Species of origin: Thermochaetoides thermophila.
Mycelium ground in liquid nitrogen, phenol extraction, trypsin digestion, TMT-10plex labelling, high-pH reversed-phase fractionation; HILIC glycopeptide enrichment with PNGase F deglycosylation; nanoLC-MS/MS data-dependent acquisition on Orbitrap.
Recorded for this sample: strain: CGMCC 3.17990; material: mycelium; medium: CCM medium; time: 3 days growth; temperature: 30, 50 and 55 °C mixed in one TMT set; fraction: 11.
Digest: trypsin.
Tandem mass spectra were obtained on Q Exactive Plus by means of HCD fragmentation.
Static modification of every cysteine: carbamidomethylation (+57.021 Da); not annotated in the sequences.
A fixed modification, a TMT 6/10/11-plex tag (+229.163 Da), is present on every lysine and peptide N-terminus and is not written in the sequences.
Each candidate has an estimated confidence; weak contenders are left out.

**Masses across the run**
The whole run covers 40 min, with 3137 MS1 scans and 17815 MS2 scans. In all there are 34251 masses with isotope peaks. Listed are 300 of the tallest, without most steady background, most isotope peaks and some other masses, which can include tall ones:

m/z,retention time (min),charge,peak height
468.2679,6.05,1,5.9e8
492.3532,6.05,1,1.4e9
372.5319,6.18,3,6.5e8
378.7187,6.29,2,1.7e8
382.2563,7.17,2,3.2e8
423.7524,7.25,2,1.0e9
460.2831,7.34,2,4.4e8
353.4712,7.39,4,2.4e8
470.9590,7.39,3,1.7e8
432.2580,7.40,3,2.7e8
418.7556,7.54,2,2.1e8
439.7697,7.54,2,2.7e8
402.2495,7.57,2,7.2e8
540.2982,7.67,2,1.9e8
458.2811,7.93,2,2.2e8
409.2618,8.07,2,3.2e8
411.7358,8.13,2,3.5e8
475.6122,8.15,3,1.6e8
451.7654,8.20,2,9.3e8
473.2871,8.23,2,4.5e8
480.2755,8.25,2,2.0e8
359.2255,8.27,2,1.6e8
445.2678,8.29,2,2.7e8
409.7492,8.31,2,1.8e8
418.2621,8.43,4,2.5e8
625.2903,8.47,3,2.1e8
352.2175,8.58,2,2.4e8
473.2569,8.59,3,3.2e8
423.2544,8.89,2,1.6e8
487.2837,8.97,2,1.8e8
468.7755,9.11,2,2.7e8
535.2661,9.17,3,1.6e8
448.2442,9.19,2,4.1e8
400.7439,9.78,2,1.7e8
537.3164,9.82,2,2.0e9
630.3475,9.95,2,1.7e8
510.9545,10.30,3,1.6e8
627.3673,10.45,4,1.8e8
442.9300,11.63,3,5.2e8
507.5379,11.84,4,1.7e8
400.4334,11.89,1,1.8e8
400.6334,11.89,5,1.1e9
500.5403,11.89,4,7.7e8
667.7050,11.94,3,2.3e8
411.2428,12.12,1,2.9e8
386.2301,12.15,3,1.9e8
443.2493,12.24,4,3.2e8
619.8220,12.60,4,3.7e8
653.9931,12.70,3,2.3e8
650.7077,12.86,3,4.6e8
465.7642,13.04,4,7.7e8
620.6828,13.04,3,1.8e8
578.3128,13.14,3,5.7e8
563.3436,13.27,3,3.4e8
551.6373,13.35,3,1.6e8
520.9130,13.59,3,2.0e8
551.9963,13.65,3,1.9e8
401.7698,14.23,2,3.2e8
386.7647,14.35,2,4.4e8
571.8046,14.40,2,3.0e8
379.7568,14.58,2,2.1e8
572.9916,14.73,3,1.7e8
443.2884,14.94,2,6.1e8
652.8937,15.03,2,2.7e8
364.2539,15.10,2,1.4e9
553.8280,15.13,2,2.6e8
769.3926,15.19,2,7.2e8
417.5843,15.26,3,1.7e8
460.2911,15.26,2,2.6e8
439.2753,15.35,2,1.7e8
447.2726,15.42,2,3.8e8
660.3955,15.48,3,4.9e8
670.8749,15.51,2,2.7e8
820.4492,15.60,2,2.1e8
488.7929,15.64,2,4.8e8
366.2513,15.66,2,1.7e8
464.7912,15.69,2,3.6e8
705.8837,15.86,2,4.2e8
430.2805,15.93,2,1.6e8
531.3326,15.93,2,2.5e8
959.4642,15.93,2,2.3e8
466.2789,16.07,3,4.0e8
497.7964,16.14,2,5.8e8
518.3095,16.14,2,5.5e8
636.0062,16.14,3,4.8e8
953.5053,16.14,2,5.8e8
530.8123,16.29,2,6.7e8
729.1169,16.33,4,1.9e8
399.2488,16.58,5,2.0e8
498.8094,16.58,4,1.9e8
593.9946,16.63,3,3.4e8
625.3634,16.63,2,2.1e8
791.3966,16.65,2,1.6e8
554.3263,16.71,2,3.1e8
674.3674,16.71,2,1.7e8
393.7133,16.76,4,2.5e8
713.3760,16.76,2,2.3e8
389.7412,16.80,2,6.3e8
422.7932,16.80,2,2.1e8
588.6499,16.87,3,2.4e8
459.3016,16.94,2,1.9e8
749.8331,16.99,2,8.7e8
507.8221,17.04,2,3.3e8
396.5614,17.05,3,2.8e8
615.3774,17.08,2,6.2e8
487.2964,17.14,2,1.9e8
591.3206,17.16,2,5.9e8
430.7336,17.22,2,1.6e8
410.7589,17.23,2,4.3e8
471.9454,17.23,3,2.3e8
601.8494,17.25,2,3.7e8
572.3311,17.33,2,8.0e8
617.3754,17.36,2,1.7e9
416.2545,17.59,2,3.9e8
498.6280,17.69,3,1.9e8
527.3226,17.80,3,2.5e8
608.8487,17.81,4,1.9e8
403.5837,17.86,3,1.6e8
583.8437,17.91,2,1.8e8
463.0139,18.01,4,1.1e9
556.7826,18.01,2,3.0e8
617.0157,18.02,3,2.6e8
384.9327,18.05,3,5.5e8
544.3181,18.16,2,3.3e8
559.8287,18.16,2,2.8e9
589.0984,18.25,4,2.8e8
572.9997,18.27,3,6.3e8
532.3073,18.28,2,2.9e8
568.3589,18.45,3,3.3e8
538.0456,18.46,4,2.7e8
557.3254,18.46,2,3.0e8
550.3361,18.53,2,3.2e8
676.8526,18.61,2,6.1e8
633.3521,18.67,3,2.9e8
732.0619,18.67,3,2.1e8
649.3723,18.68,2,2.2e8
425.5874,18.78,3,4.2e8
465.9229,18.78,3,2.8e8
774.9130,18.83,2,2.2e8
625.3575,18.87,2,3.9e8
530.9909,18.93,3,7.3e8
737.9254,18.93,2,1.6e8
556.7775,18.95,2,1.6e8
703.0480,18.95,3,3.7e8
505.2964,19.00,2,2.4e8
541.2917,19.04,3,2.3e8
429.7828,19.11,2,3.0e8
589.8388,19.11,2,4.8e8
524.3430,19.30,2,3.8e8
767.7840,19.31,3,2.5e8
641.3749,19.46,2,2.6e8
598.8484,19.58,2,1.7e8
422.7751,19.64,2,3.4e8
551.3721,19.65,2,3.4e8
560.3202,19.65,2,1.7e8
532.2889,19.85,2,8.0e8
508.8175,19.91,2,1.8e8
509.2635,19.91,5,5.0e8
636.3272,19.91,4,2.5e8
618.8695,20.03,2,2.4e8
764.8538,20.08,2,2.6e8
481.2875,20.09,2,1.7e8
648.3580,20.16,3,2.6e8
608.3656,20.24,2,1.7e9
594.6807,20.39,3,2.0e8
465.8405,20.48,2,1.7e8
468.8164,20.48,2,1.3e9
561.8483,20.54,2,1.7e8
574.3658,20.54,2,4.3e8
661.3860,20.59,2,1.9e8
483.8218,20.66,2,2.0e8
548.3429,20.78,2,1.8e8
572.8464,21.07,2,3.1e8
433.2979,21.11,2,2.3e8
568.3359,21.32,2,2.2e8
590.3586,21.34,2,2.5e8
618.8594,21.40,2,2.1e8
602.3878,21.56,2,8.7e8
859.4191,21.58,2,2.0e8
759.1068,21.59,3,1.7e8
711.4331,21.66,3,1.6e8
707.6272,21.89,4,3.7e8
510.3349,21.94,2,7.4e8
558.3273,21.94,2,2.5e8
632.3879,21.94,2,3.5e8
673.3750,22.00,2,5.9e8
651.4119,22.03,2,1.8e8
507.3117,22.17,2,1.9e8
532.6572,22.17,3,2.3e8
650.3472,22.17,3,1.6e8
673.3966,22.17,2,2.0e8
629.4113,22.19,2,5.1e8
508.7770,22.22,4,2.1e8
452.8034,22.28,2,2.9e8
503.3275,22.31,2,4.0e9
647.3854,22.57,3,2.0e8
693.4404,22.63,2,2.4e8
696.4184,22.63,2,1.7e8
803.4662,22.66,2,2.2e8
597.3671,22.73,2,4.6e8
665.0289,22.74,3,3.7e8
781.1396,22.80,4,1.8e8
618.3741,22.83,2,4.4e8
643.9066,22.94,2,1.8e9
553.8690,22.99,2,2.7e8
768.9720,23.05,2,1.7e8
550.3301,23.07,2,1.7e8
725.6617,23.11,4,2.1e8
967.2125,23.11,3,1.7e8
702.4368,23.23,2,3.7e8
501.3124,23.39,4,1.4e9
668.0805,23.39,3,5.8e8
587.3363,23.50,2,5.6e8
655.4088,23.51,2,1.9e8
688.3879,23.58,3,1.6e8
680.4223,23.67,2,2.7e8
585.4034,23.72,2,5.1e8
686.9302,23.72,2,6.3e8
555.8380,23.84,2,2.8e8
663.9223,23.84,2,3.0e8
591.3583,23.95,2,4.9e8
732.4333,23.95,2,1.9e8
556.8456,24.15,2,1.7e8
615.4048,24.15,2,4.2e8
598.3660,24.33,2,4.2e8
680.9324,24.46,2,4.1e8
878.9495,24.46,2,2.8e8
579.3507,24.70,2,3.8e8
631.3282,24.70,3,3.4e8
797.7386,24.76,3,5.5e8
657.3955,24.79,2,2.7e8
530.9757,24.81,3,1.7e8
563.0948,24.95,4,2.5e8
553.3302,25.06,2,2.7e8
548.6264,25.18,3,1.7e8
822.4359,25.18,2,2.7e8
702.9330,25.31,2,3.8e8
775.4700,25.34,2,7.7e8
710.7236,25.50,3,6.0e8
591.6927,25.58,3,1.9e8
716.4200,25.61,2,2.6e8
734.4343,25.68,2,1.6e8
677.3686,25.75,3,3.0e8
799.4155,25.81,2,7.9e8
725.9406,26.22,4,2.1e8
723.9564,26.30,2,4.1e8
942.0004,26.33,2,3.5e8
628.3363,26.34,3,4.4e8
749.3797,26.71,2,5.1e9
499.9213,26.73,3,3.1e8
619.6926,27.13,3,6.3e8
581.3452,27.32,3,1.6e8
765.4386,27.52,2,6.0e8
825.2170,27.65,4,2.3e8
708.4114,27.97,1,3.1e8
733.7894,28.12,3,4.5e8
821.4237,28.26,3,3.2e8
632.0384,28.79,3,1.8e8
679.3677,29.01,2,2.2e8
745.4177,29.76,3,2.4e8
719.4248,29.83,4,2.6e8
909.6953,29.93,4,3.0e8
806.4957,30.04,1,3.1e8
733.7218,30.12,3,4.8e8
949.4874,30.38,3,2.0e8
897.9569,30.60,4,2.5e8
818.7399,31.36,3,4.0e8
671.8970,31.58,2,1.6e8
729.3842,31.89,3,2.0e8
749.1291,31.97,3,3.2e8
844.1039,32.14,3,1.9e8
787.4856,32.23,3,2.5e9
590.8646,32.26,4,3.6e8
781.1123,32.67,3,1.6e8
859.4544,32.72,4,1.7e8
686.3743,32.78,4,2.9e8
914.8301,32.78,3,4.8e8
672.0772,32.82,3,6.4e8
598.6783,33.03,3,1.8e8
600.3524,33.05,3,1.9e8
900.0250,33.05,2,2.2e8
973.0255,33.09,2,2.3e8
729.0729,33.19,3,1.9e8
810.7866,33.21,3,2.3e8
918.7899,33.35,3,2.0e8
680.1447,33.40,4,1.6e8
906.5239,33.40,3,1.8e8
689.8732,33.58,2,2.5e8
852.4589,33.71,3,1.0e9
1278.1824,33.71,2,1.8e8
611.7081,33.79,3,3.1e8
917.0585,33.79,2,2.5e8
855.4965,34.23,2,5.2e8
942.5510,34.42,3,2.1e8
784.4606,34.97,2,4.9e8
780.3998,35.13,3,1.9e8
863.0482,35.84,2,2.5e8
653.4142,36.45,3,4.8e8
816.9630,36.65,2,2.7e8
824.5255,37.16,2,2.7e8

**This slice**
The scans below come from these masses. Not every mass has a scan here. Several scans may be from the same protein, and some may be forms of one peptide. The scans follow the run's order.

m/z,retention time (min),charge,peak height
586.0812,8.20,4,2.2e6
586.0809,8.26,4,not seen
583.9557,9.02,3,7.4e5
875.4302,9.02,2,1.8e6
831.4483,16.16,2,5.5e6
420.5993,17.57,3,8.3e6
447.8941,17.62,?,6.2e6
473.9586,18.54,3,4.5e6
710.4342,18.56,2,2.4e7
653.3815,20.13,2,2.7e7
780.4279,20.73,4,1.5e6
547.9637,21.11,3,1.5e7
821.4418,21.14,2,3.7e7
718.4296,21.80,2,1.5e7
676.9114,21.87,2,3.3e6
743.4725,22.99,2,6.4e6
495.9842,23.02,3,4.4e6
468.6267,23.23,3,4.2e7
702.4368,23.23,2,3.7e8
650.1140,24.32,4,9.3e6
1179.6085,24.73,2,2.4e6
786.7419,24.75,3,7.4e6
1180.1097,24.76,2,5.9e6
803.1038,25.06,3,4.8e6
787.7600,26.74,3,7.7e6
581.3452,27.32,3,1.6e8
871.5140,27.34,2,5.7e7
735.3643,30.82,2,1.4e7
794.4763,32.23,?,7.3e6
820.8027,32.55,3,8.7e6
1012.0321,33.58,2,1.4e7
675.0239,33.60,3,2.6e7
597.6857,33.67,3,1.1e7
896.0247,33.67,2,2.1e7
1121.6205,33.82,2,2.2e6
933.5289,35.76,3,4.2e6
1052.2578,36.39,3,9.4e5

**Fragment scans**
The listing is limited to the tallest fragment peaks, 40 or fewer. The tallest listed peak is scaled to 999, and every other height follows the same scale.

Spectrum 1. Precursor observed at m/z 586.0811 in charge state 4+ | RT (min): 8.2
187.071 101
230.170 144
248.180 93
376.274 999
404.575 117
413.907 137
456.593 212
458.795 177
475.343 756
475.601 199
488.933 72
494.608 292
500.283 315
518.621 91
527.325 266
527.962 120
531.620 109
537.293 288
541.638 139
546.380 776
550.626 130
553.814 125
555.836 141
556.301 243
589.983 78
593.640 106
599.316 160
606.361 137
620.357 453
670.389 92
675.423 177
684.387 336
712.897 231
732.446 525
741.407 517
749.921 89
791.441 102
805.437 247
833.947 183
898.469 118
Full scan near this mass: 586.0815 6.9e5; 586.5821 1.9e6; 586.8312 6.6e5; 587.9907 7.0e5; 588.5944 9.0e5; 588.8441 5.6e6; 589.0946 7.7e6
Peptide candidates:
1. TKVEHGEQGGQGEAVK	confident
Source protein: Uncharacterized protein (CTHT_0000880, G0RYX1, Chaetomium thermophilum)
Marked peaks:
187.071 internal-GE
230.170 cleaved tag
376.274 y1
413.907 b7^3
456.593 b8^3
458.795 b4^2
475.343 y2
475.601 b9^3
494.608 b10^3
527.325 b5^2
537.293 b11^3
546.380 y3
555.836 b6^2
556.301 b12^3
599.316 b13^3
620.357 b7^2
675.423 y4
684.387 b8^2
712.897 b9^2
732.446 y5
741.407 b10^2
805.437 b11^2
833.947 b12^2
898.469 b13^2

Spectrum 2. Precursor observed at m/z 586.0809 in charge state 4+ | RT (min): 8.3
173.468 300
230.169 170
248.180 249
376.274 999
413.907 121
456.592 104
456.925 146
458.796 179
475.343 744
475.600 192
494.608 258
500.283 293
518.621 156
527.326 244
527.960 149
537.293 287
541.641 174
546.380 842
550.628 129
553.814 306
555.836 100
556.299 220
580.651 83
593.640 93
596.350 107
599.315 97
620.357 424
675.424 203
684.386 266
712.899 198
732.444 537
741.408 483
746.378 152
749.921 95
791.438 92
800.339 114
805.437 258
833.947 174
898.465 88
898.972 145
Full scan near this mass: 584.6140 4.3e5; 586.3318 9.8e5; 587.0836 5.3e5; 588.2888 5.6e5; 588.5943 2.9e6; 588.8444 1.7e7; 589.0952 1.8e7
Same precursor as scan 1 and at about the same time. The peaks in common include scan 1's b12^3, b13^2, b13^3, y1, y2, y3, y4 and y5.
Peptide candidates:
1. TKVEHGEQGGQGEAVK	confident
Source protein: Uncharacterized protein (CTHT_0000880, G0RYX1, Chaetomium thermophilum)
Marked peaks:
230.169 cleaved tag
376.274 y1
413.907 b7^3
456.592 b8^3
456.925 b8^3+i
458.796 b4^2
475.343 y2
475.600 b9^3
494.608 b10^3
527.326 b5^2
537.293 b11^3
546.380 y3
555.836 b6^2
556.299 b12^3
599.315 b13^3
620.357 b7^2
675.424 y4
684.386 b8^2
712.899 b9^2
732.444 y5
741.408 b10^2
805.437 b11^2
833.947 b12^2
898.465 b13^2
898.972 b13^2+i

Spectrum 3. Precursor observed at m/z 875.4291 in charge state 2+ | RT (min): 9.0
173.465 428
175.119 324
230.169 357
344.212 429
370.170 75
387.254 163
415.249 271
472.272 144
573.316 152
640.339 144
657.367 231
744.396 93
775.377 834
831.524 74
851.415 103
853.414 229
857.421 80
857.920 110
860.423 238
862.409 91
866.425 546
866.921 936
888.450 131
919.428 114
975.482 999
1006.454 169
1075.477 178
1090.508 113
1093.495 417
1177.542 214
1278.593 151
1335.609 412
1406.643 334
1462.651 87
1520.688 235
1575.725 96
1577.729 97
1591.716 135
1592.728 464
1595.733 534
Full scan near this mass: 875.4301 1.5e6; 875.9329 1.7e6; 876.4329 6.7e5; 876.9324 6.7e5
Peptide candidates:
1. NAGTSDSGSSPGSGALR	confident
Source protein: polynucleotide adenylyltransferase (CTHT_0004300, G0RZV1, Chaetomium thermophilum)
Marked peaks:
175.119 y1
230.169 cleaved tag
344.212 b1
370.170 internal-PGSGA
387.254 a2
415.249 b2
472.272 b3
573.316 b4
640.339 y7-NH3
657.367 y7
744.396 y8
775.377 b6
862.409 b7
866.425 precursor-H2O^2
866.921 precursor-NH3^2
888.450 y10
919.428 b8
975.482 y11
1006.454 b9
1075.477 b10-H2O
1090.508 y12
1093.495 b10
1177.542 y13
1278.593 y14
1335.609 y15
1406.643 y16
1462.651 b15
1575.725 b16

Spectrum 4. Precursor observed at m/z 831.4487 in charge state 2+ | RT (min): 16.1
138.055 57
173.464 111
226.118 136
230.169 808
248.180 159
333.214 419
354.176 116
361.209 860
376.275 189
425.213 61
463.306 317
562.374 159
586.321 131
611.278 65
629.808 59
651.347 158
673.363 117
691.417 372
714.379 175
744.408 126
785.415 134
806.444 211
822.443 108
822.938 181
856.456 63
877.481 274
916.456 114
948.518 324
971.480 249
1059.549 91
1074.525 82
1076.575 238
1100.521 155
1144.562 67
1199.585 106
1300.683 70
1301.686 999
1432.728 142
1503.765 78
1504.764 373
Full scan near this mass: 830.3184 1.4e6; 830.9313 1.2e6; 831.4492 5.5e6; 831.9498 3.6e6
Peptide candidates:
1. MPQQAADEVSK	confident
Source protein: Uncharacterized protein (CTHT_0000880, G0RYX1, Chaetomium thermophilum)
Marked peaks:
226.118 internal-PQ
230.169 cleaved tag
333.214 a1
354.176 internal-PQQ
361.209 b1
376.275 y1
425.213 internal-PQQA
463.306 y2
562.374 y3
586.321 b3
611.278 internal-PQQAAD
651.347 y10^2
691.417 y4
714.379 b4
785.415 b5
806.444 y5
822.443 precursor-H2O^2
822.938 precursor-NH3^2
856.456 b6
877.481 y6
948.518 y7
971.480 b7
1059.549 y8-NH3
1076.575 y8
1100.521 b8
1199.585 b9
1301.686 y10

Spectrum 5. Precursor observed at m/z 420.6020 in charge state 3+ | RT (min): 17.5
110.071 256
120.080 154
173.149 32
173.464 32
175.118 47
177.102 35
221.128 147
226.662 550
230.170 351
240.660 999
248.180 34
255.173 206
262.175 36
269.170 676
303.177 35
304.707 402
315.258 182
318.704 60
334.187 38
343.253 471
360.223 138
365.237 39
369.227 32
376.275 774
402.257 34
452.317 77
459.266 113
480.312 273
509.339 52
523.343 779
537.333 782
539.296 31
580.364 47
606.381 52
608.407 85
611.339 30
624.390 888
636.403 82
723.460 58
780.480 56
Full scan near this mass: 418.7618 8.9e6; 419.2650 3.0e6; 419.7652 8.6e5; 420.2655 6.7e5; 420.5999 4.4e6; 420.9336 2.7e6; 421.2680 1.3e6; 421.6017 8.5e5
Peptide candidates:
1. LHGVTFK	probable
Source protein: Putative 60S ribosomal protein (CTHT_0059140, G0SD68, Chaetomium thermophilum)
Marked peaks:
110.071 imm(H)
120.080 imm(F)
230.170 cleaved tag
240.660 b2^2
262.175 y2^2
269.170 b3^2
315.258 a1
318.704 b4^2
343.253 b1
360.223 b5-H2O^2
369.227 b5^2
376.275 y1
452.317 a2
480.312 b2
509.339 a3
523.343 y2
537.333 b3
606.381 y3-H2O
608.407 a4
624.390 y3
636.403 b4
723.460 y4
780.480 y5

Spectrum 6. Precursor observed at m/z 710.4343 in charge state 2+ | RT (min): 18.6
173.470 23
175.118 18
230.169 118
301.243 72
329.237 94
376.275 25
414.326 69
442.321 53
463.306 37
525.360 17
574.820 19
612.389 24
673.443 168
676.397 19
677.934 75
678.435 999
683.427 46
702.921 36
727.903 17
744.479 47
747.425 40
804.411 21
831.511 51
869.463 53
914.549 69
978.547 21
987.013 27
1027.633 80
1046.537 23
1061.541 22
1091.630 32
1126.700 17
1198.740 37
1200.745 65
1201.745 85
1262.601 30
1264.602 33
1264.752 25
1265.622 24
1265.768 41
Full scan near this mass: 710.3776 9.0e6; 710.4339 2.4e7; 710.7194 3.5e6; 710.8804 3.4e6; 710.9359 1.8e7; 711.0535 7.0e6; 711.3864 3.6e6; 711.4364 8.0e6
Peptide candidates:
1. VIM(ox)SAPLSK	confident
Source protein: 60S ribosomal protein L26-like protein (CTHT_0007360, G0RYN9, Chaetomium thermophilum)
Marked peaks:
230.169 cleaved tag
301.243 a1
329.237 b1
376.275 y1
414.326 a2
442.321 b2
463.306 y2
525.360 b3-CH4SO
612.389 b4-CH4SO
673.443 y4
678.435 precursor-CH4SO^2
683.427 b5-CH4SO
744.479 y5
747.425 b5
831.511 y6
914.549 y7-CH4SO
978.547 y7
1027.633 y8-CH4SO
1091.630 y8

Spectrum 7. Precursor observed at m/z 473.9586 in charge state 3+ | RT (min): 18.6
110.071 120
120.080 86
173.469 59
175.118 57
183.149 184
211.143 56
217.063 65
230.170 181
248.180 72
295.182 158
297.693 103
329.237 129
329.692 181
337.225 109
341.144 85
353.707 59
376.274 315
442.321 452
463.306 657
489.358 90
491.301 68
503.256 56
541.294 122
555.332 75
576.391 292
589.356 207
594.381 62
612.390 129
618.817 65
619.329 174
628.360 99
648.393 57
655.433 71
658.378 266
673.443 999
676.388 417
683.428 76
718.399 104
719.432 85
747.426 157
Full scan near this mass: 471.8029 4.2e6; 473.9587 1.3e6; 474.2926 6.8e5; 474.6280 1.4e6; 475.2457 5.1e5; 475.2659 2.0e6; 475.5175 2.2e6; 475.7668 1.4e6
The same neutral mass as scan 6, in a different charge state and at about the same time. Recurring here: that scan's b1, b2, b5, y1, y2 and y4.
Peptide candidates:
1. VIM(ox)SAPLSK	confident
Source protein: 60S ribosomal protein L26-like protein (CTHT_0007360, G0RYN9, Chaetomium thermophilum)
Marked peaks:
183.149 internal-PL-CO
211.143 internal-PL
230.170 cleaved tag
329.237 b1
337.225 y4^2
376.274 y1
442.321 b2
463.306 y2
576.391 y3
589.356 b3
612.390 b4-CH4SO
648.393 a4
655.433 y4-H2O
658.378 b4-H2O
673.443 y4
676.388 b4
683.428 b5-CH4SO
719.432 a5
747.426 b5

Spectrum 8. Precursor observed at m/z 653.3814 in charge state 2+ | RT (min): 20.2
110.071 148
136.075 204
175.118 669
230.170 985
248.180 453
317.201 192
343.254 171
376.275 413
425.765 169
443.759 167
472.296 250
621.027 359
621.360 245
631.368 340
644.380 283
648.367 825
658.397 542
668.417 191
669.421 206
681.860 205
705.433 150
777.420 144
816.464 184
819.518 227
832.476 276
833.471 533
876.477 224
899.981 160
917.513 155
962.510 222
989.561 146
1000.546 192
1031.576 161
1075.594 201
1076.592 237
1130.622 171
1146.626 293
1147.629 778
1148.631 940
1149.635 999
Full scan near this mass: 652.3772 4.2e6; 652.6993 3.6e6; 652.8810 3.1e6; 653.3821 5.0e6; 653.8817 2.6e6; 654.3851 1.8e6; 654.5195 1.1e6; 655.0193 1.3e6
Peptide candidates:
1. SILDGTTTIR	confident
Source protein: 26S proteasome regulatory subunit RPN2 (CTHT_0018170, G0S2R3, Chaetomium thermophilum)
Marked peaks:
175.118 y1
230.170 cleaved tag
317.201 b1
644.380 precursor-H2O^2
648.367 y6
658.397 b4
816.464 b6
876.477 y8
917.513 b7
989.561 y9
1000.546 b8-H2O

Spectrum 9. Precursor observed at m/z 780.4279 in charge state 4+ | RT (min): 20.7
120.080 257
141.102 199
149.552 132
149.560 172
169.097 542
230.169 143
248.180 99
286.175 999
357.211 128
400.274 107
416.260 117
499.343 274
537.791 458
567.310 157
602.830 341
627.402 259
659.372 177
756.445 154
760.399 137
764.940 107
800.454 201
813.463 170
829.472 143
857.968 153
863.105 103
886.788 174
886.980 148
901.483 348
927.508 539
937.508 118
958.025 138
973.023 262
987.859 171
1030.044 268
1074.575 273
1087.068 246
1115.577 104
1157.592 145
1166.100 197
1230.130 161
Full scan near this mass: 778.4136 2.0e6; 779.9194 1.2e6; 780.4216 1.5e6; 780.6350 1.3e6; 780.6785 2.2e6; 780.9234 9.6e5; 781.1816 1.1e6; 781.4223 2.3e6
Peptide candidates:
1. KEACWAISN(deam)ATSGGLQKPDQIR	probable
Source protein: Importin subunit alpha (CTHT_0052900, G0SDT2, Chaetomium thermophilum)
Marked peaks:
230.169 cleaved tag
416.260 y3
567.310 b5^2
602.830 b6^2
659.372 b7^2
760.399 b9^2
764.940 y12^2
800.454 y13^2
857.968 y14^2
901.483 y15^2
958.025 y16^2
1157.592 y19-H2O^2

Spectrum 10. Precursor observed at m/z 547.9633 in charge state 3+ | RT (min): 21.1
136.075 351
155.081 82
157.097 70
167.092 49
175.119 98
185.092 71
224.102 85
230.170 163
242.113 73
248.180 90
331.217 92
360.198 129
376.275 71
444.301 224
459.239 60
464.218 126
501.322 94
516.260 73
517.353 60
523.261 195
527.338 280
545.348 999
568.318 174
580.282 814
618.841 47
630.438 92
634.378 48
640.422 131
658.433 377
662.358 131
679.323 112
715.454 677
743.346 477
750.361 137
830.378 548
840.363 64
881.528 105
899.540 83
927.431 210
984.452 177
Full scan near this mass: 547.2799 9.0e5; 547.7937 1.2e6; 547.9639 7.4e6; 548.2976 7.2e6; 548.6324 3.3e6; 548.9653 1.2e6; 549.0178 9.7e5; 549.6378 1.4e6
Peptide candidates:
1. TLTIGPSYGYGQR	confident
Source protein: peptidylprolyl isomerase (CTHT_0048110, G0SAX2, Chaetomium thermophilum)
Marked peaks:
136.075 imm(Y)
155.081 internal-GP
157.097 internal-PS-CO
175.119 y1
185.092 internal-PS
224.102 internal-GPS-H2O
230.170 cleaved tag
242.113 internal-GPS
331.217 b1
360.198 y3
444.301 b2
464.218 y8^2
517.353 a3
523.261 y4
527.338 b3-H2O
545.348 b3
580.282 y5
630.438 a4
640.422 b4-H2O
658.433 b4
715.454 b5
743.346 y6
830.378 y7
881.528 b7-H2O
899.540 b7
927.431 y8
984.452 y9

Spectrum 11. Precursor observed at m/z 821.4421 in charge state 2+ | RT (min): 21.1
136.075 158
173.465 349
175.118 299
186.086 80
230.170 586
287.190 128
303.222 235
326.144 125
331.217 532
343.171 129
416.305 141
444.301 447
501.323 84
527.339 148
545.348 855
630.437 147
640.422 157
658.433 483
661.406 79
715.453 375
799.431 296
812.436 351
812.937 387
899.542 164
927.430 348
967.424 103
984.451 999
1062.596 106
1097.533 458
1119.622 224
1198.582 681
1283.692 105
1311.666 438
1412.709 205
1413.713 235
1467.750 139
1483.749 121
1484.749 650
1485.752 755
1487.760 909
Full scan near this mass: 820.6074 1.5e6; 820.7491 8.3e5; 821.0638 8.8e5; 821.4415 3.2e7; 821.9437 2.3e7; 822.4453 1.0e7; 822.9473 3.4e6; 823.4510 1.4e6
Same neutral mass as scan 10, at another charge and at about the same time. The peaks in common include that scan's b2, b3, b4, b5, b7, y1, y8 and y9.
Peptide candidates:
1. TLTIGPSYGYGQR	confident
Source protein: peptidylprolyl isomerase (CTHT_0048110, G0SAX2, Chaetomium thermophilum)
Marked peaks:
136.075 imm(Y)
175.118 y1
186.086 internal-GQ
230.170 cleaved tag
303.222 a1
331.217 b1
343.171 y3-NH3
416.305 a2
444.301 b2
527.339 b3-H2O
545.348 b3
630.437 a4
640.422 b4-H2O
658.433 b4
715.453 b5
812.436 precursor-H2O^2
812.937 precursor-H2O^2+i
899.542 b7
927.430 y8
967.424 y9-NH3
984.451 y9
1062.596 b8
1097.533 y10
1119.622 b9
1198.582 y11
1311.666 y12

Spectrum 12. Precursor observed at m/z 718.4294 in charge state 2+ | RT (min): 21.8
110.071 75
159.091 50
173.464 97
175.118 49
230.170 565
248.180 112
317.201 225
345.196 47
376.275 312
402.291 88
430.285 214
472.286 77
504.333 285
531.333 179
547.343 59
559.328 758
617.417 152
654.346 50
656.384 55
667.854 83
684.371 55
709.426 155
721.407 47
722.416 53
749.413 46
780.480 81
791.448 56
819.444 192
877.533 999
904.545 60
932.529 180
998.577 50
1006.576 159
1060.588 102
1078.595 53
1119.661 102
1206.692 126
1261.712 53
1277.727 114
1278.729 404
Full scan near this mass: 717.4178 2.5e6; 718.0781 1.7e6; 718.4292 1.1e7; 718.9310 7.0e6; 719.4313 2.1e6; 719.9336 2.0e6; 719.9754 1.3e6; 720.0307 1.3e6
Peptide candidates:
1. SLEPYIQK	confident
Source protein: Importin N-terminal domain-containing protein (CTHT_0068110, G0SGZ5, Chaetomium thermophilum)
Marked peaks:
230.170 cleaved tag
317.201 b1
376.275 y1
402.291 a2
430.285 b2
504.333 y2
531.333 a3
559.328 b3
617.417 y3
656.384 b4
709.426 precursor-H2O^2
780.480 y4
791.448 a5
819.444 b5
877.533 y5
932.529 b6
1006.576 y6
1060.588 b7
1119.661 y7

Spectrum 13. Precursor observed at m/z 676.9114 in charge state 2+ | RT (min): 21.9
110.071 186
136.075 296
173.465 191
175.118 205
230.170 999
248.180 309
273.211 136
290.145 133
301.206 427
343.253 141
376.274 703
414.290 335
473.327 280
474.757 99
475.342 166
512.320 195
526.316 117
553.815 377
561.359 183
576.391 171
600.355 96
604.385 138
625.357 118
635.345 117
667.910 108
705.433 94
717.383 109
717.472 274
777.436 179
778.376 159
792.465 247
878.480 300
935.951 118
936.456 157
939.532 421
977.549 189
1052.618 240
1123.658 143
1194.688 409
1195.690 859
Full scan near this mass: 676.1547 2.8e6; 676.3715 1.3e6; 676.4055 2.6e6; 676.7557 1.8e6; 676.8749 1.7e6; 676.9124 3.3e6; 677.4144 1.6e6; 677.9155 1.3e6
Peptide candidates:
1. LAAYTDIK	possible
2. FLSAETVK	unlikely
Source protein: RNA helicase (CTHT_0022270, G0S422, Chaetomium thermophilum), if the peptide is right
Marked peaks, taking the likeliest candidate:
136.075 imm(Y)
230.170 cleaved tag
343.253 b1
376.274 y1
414.290 b2
604.385 y3
667.910 precursor-H2O^2
705.433 y4
939.532 y6
977.549 b7

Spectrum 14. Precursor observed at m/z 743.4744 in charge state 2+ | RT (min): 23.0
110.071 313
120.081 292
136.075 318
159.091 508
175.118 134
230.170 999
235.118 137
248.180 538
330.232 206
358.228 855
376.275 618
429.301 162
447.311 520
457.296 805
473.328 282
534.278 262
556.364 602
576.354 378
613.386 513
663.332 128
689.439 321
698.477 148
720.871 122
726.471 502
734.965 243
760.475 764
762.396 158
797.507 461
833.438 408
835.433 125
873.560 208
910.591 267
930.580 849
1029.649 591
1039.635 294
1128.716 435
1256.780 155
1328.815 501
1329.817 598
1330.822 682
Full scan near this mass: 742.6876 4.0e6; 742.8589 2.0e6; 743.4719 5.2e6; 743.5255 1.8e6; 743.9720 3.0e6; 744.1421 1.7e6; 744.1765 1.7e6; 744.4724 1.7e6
Peptide candidates:
1. QVVGIAIEAK	confident
Source protein: 26S proteasome regulatory subunit RPN2 (CTHT_0018170, G0S2R3, Chaetomium thermophilum)
Marked peaks:
230.170 cleaved tag
330.232 a1
358.228 b1
376.275 y1
429.301 a2
447.311 y2
457.296 b2
556.364 b3
576.354 y3
613.386 b4
689.439 y4
698.477 a5
726.471 b5
734.965 precursor-NH3^2
760.475 y5
797.507 b6
873.560 y6
910.591 b7
930.580 y7
1029.649 y8
1039.635 b8
1128.716 y9

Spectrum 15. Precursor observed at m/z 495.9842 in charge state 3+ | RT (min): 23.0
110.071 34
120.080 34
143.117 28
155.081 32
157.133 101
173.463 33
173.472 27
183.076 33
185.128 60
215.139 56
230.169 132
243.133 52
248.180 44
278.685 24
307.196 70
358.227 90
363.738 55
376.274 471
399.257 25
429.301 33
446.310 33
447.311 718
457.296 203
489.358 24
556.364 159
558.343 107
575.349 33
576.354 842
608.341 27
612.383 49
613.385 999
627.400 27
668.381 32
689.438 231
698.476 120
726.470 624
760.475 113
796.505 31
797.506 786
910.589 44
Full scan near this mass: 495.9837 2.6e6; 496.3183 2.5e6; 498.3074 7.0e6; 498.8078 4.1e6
The same neutral mass as scan 14, at another charge and at about the same time. Shared peaks include that scan's b5, b6, b7, y1, y2, y3, y4 and y5.
Peptide candidates:
1. QVVGIAIEAK	confident
Source protein: 26S proteasome regulatory subunit RPN2 (CTHT_0018170, G0S2R3, Chaetomium thermophilum)
Marked peaks:
157.133 internal-IA-CO
185.128 internal-IA
215.139 internal-IE-CO
230.169 cleaved tag
243.133 internal-IE
358.227 b1
376.274 y1
429.301 a2
447.311 y2
457.296 b2
556.364 b3
558.343 y3-H2O
576.354 y3
613.385 b4
689.438 y4
698.476 a5
726.470 b5
760.475 y5
797.506 b6
910.589 b7

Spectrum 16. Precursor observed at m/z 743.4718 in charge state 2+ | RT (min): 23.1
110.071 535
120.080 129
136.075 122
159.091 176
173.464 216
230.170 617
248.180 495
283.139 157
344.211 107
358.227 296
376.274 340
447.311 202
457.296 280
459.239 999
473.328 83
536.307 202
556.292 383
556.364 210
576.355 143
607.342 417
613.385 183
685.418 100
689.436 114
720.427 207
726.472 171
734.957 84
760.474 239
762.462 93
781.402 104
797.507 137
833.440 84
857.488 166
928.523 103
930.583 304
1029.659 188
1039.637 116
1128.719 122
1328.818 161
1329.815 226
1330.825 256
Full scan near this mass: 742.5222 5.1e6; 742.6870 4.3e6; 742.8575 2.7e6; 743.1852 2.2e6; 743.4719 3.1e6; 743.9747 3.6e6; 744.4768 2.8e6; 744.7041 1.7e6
The same neutral mass as scan 15, at another charge and at about the same time. Recurring here: that scan's b4, b5, b6, y1, y2, y3, y4 and y5.
Peptide candidates:
1. QVVGIAIEAK	confident
Source protein: 26S proteasome regulatory subunit RPN2 (CTHT_0018170, G0S2R3, Chaetomium thermophilum)
Marked peaks:
230.170 cleaved tag
358.227 b1
376.274 y1
447.311 y2
457.296 b2
556.364 b3
576.355 y3
613.385 b4
689.436 y4
726.472 b5
734.957 precursor-NH3^2
760.474 y5
797.507 b6
930.583 y7
1039.637 b8
1128.719 y9

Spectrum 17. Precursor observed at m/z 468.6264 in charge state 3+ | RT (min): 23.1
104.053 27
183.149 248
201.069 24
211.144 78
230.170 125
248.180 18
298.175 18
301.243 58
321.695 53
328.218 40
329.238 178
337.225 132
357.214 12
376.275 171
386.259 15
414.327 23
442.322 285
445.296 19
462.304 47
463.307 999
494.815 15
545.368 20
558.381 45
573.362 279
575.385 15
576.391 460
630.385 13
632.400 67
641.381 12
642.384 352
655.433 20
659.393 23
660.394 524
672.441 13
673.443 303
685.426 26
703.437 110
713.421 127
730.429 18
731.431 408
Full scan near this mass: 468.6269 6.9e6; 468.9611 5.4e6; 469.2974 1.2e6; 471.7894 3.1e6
Relative to scan 7, the neutral mass is about 16.00 Da lighter. Shared peaks include scan 7's b1, b2, y1, y2, y3, y4 and y4^2. Shifted by that mass: scan 7's b3 to 573.362, b4 to 660.394, b5 to 731.431.
Peptide candidates:
1. VIMSAPLSK	confident
Source protein: 60S ribosomal protein L26-like protein (CTHT_0007360, G0RYN9, Chaetomium thermophilum)
Marked peaks:
104.053 imm(M)
183.149 internal-PL-CO
211.144 internal-PL
230.170 cleaved tag
298.175 internal-PLS
301.243 a1
328.218 y4-H2O^2
329.238 b1
337.225 y4^2
376.275 y1
414.327 a2
442.322 b2
445.296 y2-H2O
463.307 y2
545.368 a3
558.381 y3-H2O
573.362 b3
576.391 y3
632.400 a4
642.384 b4-H2O
655.433 y4-H2O
660.394 b4
673.443 y4
703.437 a5
713.421 b5-H2O
731.431 b5

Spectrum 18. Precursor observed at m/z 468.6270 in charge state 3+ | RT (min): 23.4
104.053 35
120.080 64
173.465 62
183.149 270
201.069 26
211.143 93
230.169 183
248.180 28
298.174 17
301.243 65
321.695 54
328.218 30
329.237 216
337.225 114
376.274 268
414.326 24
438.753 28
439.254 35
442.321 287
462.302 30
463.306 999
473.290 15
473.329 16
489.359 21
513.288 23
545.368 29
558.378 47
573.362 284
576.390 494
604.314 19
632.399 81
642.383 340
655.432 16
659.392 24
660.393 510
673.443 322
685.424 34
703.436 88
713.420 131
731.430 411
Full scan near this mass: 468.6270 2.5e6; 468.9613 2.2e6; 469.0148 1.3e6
Same precursor as scan 17 and at about the same time. Recurring here: scan 17's b3, b4, b5, y1, y2, y3, y4 and y4^2.
Peptide candidates:
1. VIMSAPLSK	confident
Source protein: 60S ribosomal protein L26-like protein (CTHT_0007360, G0RYN9, Chaetomium thermophilum)
Marked peaks:
104.053 imm(M)
183.149 internal-PL-CO
211.143 internal-PL
230.169 cleaved tag
298.174 internal-PLS
301.243 a1
328.218 y4-H2O^2
329.237 b1
337.225 y4^2
376.274 y1
414.326 a2
442.321 b2
463.306 y2
545.368 a3
558.378 y3-H2O
573.362 b3
576.390 y3
632.399 a4
642.383 b4-H2O
655.432 y4-H2O
660.393 b4
673.443 y4
703.436 a5
713.420 b5-H2O
731.430 b5

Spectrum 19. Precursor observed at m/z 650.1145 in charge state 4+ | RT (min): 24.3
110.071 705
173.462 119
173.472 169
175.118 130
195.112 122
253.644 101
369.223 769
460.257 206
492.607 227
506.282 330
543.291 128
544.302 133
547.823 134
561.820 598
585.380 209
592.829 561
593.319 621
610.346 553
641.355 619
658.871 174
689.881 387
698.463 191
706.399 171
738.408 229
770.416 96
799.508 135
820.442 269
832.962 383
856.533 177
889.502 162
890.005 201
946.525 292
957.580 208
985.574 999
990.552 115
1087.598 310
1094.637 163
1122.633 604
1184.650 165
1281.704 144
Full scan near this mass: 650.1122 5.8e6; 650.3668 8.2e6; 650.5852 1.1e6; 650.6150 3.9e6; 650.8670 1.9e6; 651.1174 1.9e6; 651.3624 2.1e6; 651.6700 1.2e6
Peptide candidates:
1. LLELTGEHPPPPPGLNLSHPPR	confident
Source protein: Putative transcription factor kapC (CTHT_0032650, G0S588, Chaetomium thermophilum)
Marked peaks:
110.071 imm(H)
175.118 y1
195.112 internal-PP
253.644 y4^2
369.223 y3
460.257 y13^3
492.607 y14^3
506.282 y4
543.291 internal-PPPPPG
544.302 y10^2
561.820 b8^2
585.380 b3
592.829 y11^2
593.319 y5
610.346 b9^2
641.355 y12^2
658.871 b10^2
689.881 y13^2
698.463 b4
706.399 y6
738.408 y14^2
799.508 b5
820.442 y7
832.962 b14^2
856.533 b6
889.502 b15^2
890.005 b15^2+i
946.525 b16^2
957.580 a7
985.574 b7
990.552 y9
1087.598 y10
1094.637 a8
1122.633 b8
1184.650 y11
1281.704 y12

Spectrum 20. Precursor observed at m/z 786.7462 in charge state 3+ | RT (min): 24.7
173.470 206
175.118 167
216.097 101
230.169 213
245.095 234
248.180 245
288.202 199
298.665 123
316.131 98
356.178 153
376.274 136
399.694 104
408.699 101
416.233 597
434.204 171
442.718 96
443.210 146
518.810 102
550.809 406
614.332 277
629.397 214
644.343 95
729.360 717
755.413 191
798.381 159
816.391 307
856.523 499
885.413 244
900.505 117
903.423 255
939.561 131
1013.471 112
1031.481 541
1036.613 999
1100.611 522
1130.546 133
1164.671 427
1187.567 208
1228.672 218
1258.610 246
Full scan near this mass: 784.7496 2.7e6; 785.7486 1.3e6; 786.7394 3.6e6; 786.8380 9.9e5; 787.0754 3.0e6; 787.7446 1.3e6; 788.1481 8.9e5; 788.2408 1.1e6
Peptide candidates:
1. ADPTDSSQVGAPM(ox)AGVLVELR	probable
Source protein: Pyruvate carboxylase (CTHT_0073000, G0SHQ5, Chaetomium thermophilum)
Marked peaks:
175.118 y1
216.097 internal-SQ
230.169 cleaved tag
245.095 internal-PM(ox)
288.202 y2
316.131 internal-APM(ox)
416.233 b2
518.810 y10-CH4SO^2
550.809 y10^2
614.332 b4
629.397 y5
729.360 b5
798.381 b6-H2O
816.391 b6
856.523 y8
885.413 b7-H2O
903.423 b7
939.561 y9-CH4SO
1013.471 b8-H2O
1031.481 b8
1036.613 y10-CH4SO
1100.611 y10
1130.546 b9
1164.671 y12-CH4SO
1187.567 b10
1228.672 y12
1258.610 b11

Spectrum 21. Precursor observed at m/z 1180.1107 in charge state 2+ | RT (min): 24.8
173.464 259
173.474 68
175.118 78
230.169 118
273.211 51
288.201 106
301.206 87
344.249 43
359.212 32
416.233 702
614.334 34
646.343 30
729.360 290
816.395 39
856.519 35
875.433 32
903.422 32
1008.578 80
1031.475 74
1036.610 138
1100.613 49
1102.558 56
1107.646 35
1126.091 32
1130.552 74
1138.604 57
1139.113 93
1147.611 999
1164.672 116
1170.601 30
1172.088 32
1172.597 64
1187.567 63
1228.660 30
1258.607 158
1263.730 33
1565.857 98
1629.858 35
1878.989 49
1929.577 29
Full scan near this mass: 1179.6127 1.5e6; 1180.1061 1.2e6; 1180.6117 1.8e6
Peptide candidates:
1. ADPTDSSQVGAPM(ox)AGVLVELR isolated at M+1	confident
Source protein: Pyruvate carboxylase (CTHT_0073000, G0SHQ5, Chaetomium thermophilum)
Marked peaks:
175.118 y1
230.169 cleaved tag
273.211 a1
288.201 y2
301.206 b1
416.233 b2
614.334 b4
729.360 b5
816.395 b6
856.519 y8
875.433 a7
903.422 b7
1031.475 b8
1036.610 y10-CH4SO
1100.613 y10
1102.558 a9
1107.646 y11-CH4SO
1130.552 b9
1147.611 precursor-CH4SO^2
1164.672 y12-CH4SO
1170.601 precursor-H2O^2
1187.567 b10
1228.660 y12
1258.607 b11
1263.730 y13-CH4SO
1565.857 y16-CH4SO
1629.858 y16
1878.989 y19-CH4SO

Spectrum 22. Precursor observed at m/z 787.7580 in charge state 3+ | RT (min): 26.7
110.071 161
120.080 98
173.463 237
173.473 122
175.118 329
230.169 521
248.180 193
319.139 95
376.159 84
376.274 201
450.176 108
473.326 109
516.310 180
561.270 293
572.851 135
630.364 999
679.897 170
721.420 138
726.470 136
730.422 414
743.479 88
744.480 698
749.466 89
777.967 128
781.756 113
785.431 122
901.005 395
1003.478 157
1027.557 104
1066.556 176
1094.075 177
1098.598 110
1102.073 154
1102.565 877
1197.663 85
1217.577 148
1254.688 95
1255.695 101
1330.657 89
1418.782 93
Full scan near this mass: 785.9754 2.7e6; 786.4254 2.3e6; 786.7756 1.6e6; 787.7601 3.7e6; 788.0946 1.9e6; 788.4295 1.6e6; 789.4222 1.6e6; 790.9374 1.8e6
Peptide candidates:
1. SEDLKIDVTLPIECDR	confident
Source protein: peptidylprolyl isomerase (CTHT_0048110, G0SAX2, Chaetomium thermophilum)
Marked peaks:
175.118 y1
230.169 cleaved tag
450.176 y3
516.310 b5^2
561.270 b3
572.851 b6^2
630.364 b7^2
679.897 b8^2
721.420 b9-H2O^2
730.422 b9^2
781.756 precursor-H2O^3
901.005 y13^2
1003.478 y8
1027.557 b14-H2O^2
1094.075 b15^2
1217.577 y10
1330.657 y11

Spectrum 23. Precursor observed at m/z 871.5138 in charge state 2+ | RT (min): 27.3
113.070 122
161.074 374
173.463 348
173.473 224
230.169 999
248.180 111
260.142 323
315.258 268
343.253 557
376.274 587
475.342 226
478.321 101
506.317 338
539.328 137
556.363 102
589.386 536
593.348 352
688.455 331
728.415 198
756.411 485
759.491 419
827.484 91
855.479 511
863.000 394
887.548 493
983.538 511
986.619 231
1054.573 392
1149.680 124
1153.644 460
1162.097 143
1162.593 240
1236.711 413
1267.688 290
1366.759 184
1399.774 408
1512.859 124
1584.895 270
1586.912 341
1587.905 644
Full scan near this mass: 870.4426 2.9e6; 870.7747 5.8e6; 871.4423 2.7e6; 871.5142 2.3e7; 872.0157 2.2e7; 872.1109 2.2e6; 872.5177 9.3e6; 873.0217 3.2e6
Peptide candidates:
1. LYSYVQAVNVK	confident
Source protein: Putative 60S ribosomal protein (CTHT_0059140, G0SD68, Chaetomium thermophilum)
Marked peaks:
230.169 cleaved tag
315.258 a1
343.253 b1
376.274 y1
475.342 y2
478.321 a2
506.317 b2
589.386 y3
593.348 b3
688.455 y4
728.415 a4
756.411 b4
759.491 y5
827.484 a5
855.479 b5
863.000 precursor-NH3^2
887.548 y6
983.538 b6
986.619 y7
1054.573 b7
1149.680 y8
1153.644 b8
1236.711 y9
1267.688 b9
1366.759 b10
1399.774 y10

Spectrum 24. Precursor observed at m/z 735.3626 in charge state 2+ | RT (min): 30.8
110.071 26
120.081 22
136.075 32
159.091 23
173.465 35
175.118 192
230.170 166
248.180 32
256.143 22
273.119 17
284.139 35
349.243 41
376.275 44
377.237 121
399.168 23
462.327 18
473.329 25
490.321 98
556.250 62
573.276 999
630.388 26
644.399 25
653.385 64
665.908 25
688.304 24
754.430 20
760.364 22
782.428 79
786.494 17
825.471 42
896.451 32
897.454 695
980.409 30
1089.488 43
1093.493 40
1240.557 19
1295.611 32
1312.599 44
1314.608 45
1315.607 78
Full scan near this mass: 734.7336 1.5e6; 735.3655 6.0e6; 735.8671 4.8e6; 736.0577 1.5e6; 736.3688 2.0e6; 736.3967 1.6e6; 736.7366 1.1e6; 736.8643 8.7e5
Peptide candidates:
1. FLYEDPWDR	confident
Source protein: Pyruvate carboxylase (CTHT_0073000, G0SHQ5, Chaetomium thermophilum)
Marked peaks:
120.081 imm(F)
136.075 imm(Y)
159.091 imm(W)
175.118 y1
230.170 cleaved tag
256.143 internal-PW-CO
273.119 y2-NH3
284.139 internal-PW
349.243 a1
377.237 b1
399.168 internal-DPW
462.327 a2
490.321 b2
556.250 y4-NH3
573.276 y4
653.385 b3
688.304 y5
754.430 a4
782.428 b4
897.454 b5
980.409 y7
1093.493 y8
1295.611 b8

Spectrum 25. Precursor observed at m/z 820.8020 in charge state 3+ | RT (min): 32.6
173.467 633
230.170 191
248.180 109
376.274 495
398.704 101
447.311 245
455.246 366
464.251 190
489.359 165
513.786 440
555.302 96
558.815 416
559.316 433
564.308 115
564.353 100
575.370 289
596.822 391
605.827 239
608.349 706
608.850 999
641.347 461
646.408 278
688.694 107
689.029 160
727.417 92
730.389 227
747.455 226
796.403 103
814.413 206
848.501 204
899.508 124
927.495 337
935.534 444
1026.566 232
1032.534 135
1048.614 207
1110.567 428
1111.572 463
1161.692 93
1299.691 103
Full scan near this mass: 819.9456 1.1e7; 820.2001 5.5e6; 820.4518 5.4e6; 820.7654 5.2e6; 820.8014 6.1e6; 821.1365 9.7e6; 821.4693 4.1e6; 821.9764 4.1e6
Peptide candidates:
1. AEEGPTLVTTAILSTTAQAK	confident
Source protein: 26S proteasome regulatory subunit RPN2 (CTHT_0018170, G0S2R3, Chaetomium thermophilum)
Marked peaks:
230.170 cleaved tag
376.274 y1
447.311 y2
575.370 y3
646.408 y4
747.455 y5
796.403 b6-H2O
814.413 b6
848.501 y6
927.495 b7
935.534 y7
1026.566 b8
1048.614 y8
1161.692 y9
1299.691 b11

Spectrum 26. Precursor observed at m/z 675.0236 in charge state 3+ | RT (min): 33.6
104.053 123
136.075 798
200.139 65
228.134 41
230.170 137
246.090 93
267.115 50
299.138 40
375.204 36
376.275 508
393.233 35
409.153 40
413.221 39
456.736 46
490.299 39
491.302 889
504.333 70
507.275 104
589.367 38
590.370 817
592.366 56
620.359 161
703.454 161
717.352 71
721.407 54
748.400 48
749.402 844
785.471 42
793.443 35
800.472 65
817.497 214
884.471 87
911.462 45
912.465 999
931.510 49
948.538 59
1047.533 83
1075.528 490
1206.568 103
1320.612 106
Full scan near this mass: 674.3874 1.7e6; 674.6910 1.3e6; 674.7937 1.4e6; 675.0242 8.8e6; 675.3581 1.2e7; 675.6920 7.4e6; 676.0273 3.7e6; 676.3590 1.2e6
Peptide candidates:
1. YNLEYYMNLVDK	confident
Source protein: Pyruvate carboxylase (CTHT_0073000, G0SHQ5, Chaetomium thermophilum)
Marked peaks:
104.053 imm(M)
136.075 imm(Y)
200.139 internal-NL-CO
228.134 internal-NL
230.170 cleaved tag
246.090 internal-MN
376.275 y1
393.233 b1
409.153 internal-YMN
491.302 y2
507.275 b2
590.370 y3
592.366 a3
620.359 b3
703.454 y4
721.407 a4
749.402 b4
800.472 y5-NH3
817.497 y5
884.471 a5
912.465 b5
931.510 y6-NH3
948.538 y6
1047.533 a6
1075.528 b6
1206.568 b7
1320.612 b8

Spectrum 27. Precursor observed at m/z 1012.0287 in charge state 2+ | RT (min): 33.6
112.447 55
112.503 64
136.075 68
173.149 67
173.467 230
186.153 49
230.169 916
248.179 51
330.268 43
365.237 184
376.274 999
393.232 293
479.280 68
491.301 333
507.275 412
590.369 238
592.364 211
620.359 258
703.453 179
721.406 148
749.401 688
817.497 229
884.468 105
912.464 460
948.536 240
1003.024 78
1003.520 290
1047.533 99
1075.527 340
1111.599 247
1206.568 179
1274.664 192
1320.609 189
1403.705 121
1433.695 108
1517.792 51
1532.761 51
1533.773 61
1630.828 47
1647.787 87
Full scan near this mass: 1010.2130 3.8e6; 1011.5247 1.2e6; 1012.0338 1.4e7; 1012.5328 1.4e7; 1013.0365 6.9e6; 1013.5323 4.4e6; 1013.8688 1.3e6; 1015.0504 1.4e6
The same neutral mass as scan 26, at another charge and at about the same time. Shared peaks include scan 26's b7, b8, y1, y2, y3, y4, y5 and y6.
Peptide candidates:
1. YNLEYYMNLVDK	confident
Source protein: Pyruvate carboxylase (CTHT_0073000, G0SHQ5, Chaetomium thermophilum)
Marked peaks:
136.075 imm(Y)
230.169 cleaved tag
365.237 a1
376.274 y1
393.232 b1
479.280 a2
491.301 y2
507.275 b2
590.369 y3
592.364 a3
620.359 b3
703.453 y4
721.406 a4
749.401 b4
817.497 y5
884.468 a5
912.464 b5
948.536 y6
1003.024 precursor-H2O^2
1003.520 precursor-NH3^2
1047.533 a6
1075.527 b6
1111.599 y7
1206.568 b7
1274.664 y8
1320.609 b8
1403.705 y9
1433.695 b9
1532.761 b10
1533.773 b10+i
1630.828 y11
1647.787 b11

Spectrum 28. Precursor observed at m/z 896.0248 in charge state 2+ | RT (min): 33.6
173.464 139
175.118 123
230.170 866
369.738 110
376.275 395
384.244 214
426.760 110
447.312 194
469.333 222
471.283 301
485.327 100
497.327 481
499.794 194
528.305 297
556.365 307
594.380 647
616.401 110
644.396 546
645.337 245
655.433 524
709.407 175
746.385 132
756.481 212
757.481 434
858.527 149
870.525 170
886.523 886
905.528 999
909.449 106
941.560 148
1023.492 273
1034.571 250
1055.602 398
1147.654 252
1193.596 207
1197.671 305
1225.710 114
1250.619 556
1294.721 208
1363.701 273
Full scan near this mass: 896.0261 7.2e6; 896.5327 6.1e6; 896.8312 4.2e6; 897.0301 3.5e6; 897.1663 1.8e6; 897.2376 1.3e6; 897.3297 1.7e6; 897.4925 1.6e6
Peptide candidates:
1. PGLFLEPVDFAK	confident
Source protein: Pyruvate carboxylase (CTHT_0073000, G0SHQ5, Chaetomium thermophilum)
Marked peaks:
230.170 cleaved tag
376.275 y1
384.244 b2
447.312 y2
469.333 a3
497.327 b3
594.380 y3
616.401 a4
644.396 b4
709.407 y4
757.481 b5
858.527 a6
886.523 b6
905.528 y6
1034.571 y7
1147.654 y8
1197.671 b9
1294.721 y9

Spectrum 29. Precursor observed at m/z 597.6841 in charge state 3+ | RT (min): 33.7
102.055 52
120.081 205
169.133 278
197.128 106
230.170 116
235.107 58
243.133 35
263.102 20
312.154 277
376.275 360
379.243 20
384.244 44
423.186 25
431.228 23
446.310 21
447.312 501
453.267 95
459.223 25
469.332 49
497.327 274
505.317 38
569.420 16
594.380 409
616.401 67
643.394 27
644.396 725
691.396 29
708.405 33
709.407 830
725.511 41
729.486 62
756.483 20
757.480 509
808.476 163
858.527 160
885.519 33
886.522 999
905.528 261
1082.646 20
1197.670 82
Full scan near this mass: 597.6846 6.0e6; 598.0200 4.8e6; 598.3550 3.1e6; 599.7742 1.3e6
Same neutral mass as scan 28, in a different charge state and at about the same time. Shared peaks include that scan's b5, b6, b9, y1, y2, y3, y4 and y6.
Peptide candidates:
1. PGLFLEPVDFAK	confident
Source protein: Pyruvate carboxylase (CTHT_0073000, G0SHQ5, Chaetomium thermophilum)
Marked peaks:
102.055 imm(E)
120.081 imm(F)
169.133 internal-PV-CO
197.128 internal-PV
230.170 cleaved tag
235.107 internal-DF-CO
243.133 internal-LE
263.102 internal-DF
312.154 internal-PVD
376.275 y1
384.244 b2
447.312 y2
453.267 y6^2
459.223 internal-PVDF
469.332 a3
497.327 b3
594.380 y3
616.401 a4
644.396 b4
691.396 y4-H2O
709.407 y4
729.486 a5
757.480 b5
808.476 y5
858.527 a6
886.522 b6
905.528 y6
1082.646 b8
1197.670 b9

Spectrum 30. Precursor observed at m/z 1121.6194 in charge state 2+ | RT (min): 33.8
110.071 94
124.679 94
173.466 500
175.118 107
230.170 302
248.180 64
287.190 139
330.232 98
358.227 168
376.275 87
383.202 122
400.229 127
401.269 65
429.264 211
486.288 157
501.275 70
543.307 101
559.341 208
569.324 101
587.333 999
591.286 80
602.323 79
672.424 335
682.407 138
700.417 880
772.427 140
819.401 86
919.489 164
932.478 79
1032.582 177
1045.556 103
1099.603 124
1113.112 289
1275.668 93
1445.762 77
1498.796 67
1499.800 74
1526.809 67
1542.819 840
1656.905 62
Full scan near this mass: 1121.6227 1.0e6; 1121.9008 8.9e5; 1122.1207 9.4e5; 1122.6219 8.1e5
Peptide candidates:
1. GAAGTIPGLNELFGITTPQR	confident
Source protein: 26S proteasome regulatory subunit RPN2 (CTHT_0018170, G0S2R3, Chaetomium thermophilum)
Marked peaks:
175.118 y1
230.170 cleaved tag
287.190 b1
330.232 a2
358.227 b2
383.202 y3-NH3
400.229 y3
401.269 a3
429.264 b3
486.288 b4
501.275 y4
559.341 a5
569.324 b5-H2O
587.333 b5
602.323 y5
672.424 a6
682.407 b6-H2O
700.417 b6
772.427 y7
919.489 y8
1032.582 y9
1113.112 precursor-NH3^2
1275.668 y11
1445.762 y13
1542.819 y14

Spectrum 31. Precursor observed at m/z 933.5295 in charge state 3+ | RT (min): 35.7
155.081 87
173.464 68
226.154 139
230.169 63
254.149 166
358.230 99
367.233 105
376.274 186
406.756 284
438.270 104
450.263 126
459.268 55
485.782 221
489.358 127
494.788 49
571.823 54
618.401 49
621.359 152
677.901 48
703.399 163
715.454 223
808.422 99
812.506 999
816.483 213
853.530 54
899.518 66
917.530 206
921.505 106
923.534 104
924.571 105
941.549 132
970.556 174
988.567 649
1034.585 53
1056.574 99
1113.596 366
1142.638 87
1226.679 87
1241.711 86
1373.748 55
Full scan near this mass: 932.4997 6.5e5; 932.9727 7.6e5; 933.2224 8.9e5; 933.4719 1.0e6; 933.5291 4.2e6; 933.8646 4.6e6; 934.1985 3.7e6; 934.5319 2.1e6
Peptide candidates:
1. M(ox)LNVITAPGVLAFLGDEPPELK	confident
Source protein: 26S proteasome regulatory subunit RPN2 (CTHT_0018170, G0S2R3, Chaetomium thermophilum)
Marked peaks:
155.081 internal-PG
230.169 cleaved tag
254.149 internal-PGV
358.230 y4^2
367.233 internal-PGVL
376.274 y1
406.756 y5^2
438.270 internal-PGVLA
489.358 y2
618.401 y3
703.399 b4
715.454 y4
812.506 y5
816.483 b5
853.530 b6-CH4SO
899.518 b6-H2O
917.530 b6
923.534 y6-H2O
924.571 b7-CH4SO
941.549 y6
970.556 b7-H2O
988.567 b7
1056.574 y7
1113.596 y8
1142.638 b9
1226.679 y9
1241.711 b10
1373.748 y10

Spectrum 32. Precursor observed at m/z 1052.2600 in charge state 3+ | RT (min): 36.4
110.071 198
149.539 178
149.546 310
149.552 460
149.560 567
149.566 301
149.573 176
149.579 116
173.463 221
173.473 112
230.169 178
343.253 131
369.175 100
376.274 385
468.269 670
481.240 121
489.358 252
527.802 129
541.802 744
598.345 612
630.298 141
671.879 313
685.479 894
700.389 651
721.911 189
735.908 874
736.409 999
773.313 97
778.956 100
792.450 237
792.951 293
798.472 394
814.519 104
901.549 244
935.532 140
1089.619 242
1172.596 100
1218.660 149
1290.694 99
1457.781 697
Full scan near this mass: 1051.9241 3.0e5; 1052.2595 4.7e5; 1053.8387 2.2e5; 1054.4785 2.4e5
Peptide candidates:
1. LPVMQHFLFGALIPAAEGMSEPVLK isolated at M+1	confident
Source protein: Serine/threonine-protein phosphatase 2A activator (CTHT_0056780, G0SCD0, Chaetomium thermophilum)
Marked peaks:
110.071 imm(H)
230.169 cleaved tag
343.253 b1
369.175 internal-PAAE
376.274 y1
468.269 b6^2
489.358 y2
541.802 b7^2
598.345 b8^2
671.879 b9^2
685.479 y4
700.389 b10^2
735.908 b11^2
736.409 b11^2+i
792.450 b12^2
792.951 b12^2+i
798.472 b5
814.519 y5
901.549 y6
935.532 b6
1089.619 y8
1218.660 y9
1457.781 y12

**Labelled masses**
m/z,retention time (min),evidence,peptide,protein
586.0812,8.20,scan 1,TKVEHGEQGGQGEAVK,Uncharacterized protein (G0RYX1)
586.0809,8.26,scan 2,TKVEHGEQGGQGEAVK,Uncharacterized protein (G0RYX1)
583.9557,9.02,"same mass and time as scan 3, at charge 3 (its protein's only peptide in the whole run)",NAGTSDSGSSPGSGALR,polynucleotide adenylyltransferase (G0RZV1) (rests on one peptide)
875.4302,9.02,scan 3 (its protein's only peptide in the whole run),NAGTSDSGSSPGSGALR,polynucleotide adenylyltransferase (G0RZV1) (rests on one peptide)
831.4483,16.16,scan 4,MPQQAADEVSK,Uncharacterized protein (G0RYX1)
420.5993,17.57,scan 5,LHGVTFK,Putative 60S ribosomal protein (G0SD68)
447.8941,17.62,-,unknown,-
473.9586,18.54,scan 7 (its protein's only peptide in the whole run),VIM(ox)SAPLSK,60S ribosomal protein L26-like protein (G0RYN9) (rests on one peptide)
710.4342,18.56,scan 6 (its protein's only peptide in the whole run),VIM(ox)SAPLSK,60S ribosomal protein L26-like protein (G0RYN9) (rests on one peptide)
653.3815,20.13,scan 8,SILDGTTTIR,26S proteasome regulatory subunit RPN2 (G0S2R3)
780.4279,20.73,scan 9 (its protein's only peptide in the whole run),KEACWAISN(deam)ATSGGLQKPDQIR,Importin subunit alpha (G0SDT2) (rests on one peptide)
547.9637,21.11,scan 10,TLTIGPSYGYGQR,peptidylprolyl isomerase (G0SAX2)
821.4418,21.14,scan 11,TLTIGPSYGYGQR,peptidylprolyl isomerase (G0SAX2)
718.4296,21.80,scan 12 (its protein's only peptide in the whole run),SLEPYIQK,Importin N-terminal domain-containing protein (G0SGZ5) (rests on one peptide)
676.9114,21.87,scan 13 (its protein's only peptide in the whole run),LAAYTDIK (uncertain),"RNA helicase (G0S422), if the peptide is right (rests on one peptide)"
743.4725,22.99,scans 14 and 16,QVVGIAIEAK,26S proteasome regulatory subunit RPN2 (G0S2R3)
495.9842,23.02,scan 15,QVVGIAIEAK,26S proteasome regulatory subunit RPN2 (G0S2R3)
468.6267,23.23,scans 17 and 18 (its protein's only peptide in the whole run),VIMSAPLSK,60S ribosomal protein L26-like protein (G0RYN9) (rests on one peptide)
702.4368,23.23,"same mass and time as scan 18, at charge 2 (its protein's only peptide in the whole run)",VIMSAPLSK,60S ribosomal protein L26-like protein (G0RYN9) (rests on one peptide)
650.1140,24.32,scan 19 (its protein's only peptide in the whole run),LLELTGEHPPPPPGLNLSHPPR,Putative transcription factor kapC (G0S588) (rests on one peptide)
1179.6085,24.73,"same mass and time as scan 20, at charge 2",ADPTDSSQVGAPM(ox)AGVLVELR,Pyruvate carboxylase (G0SHQ5)
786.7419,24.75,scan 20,ADPTDSSQVGAPM(ox)AGVLVELR,Pyruvate carboxylase (G0SHQ5)
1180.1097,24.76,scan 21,ADPTDSSQVGAPM(ox)AGVLVELR isolated at M+1,Pyruvate carboxylase (G0SHQ5)
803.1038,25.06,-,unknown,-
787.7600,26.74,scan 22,SEDLKIDVTLPIECDR,peptidylprolyl isomerase (G0SAX2)
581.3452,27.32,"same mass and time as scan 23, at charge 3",LYSYVQAVNVK,Putative 60S ribosomal protein (G0SD68)
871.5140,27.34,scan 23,LYSYVQAVNVK,Putative 60S ribosomal protein (G0SD68)
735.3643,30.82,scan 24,FLYEDPWDR,Pyruvate carboxylase (G0SHQ5)
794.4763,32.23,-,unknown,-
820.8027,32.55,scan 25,AEEGPTLVTTAILSTTAQAK,26S proteasome regulatory subunit RPN2 (G0S2R3)
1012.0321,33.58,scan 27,YNLEYYMNLVDK,Pyruvate carboxylase (G0SHQ5)
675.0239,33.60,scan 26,YNLEYYMNLVDK,Pyruvate carboxylase (G0SHQ5)
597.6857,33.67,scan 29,PGLFLEPVDFAK,Pyruvate carboxylase (G0SHQ5)
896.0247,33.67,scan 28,PGLFLEPVDFAK,Pyruvate carboxylase (G0SHQ5)
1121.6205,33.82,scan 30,GAAGTIPGLNELFGITTPQR,26S proteasome regulatory subunit RPN2 (G0S2R3)
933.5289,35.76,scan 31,M(ox)LNVITAPGVLAFLGDEPPELK,26S proteasome regulatory subunit RPN2 (G0S2R3)
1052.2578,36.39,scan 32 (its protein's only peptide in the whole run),LPVMQHFLFGALIPAAEGMSEPVLK isolated at M+1,Serine/threonine-protein phosphatase 2A activator (G0SCD0) (rests on one peptide)

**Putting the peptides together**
- Scans 1, 2 and 4: 2 peptides of Uncharacterized protein (CTHT_0000880, G0RYX1, Chaetomium thermophilum). These scans cover residues 55-65 and 222-237 of its 887 residues.
- Scans 5 and 23: 2 peptides of Putative 60S ribosomal protein (CTHT_0059140, G0SD68, Chaetomium thermophilum). These scans cover residues 28-34 and 97-107 of its 120 residues.
- Scans 8, 14, 15, 16, 25, 30 and 31: 5 peptides of 26S proteasome regulatory subunit RPN2 (CTHT_0018170, G0S2R3, Chaetomium thermophilum). These scans cover residues 1-22, 208-217, 386-395, 884-903 and 1108-1127 of its 1680 residues.
- Scans 10, 11 and 22: 2 peptides of peptidylprolyl isomerase (CTHT_0048110, G0SAX2, Chaetomium thermophilum). These scans cover residues 21-36 and 96-108 of its 144 residues.
- Scans 20, 21, 24, 26, 27, 28 and 29: 4 peptides of Pyruvate carboxylase (CTHT_0073000, G0SHQ5, Chaetomium thermophilum). These scans cover residues 630-638, 729-740, 987-998 and 1113-1133 of its 1192 residues.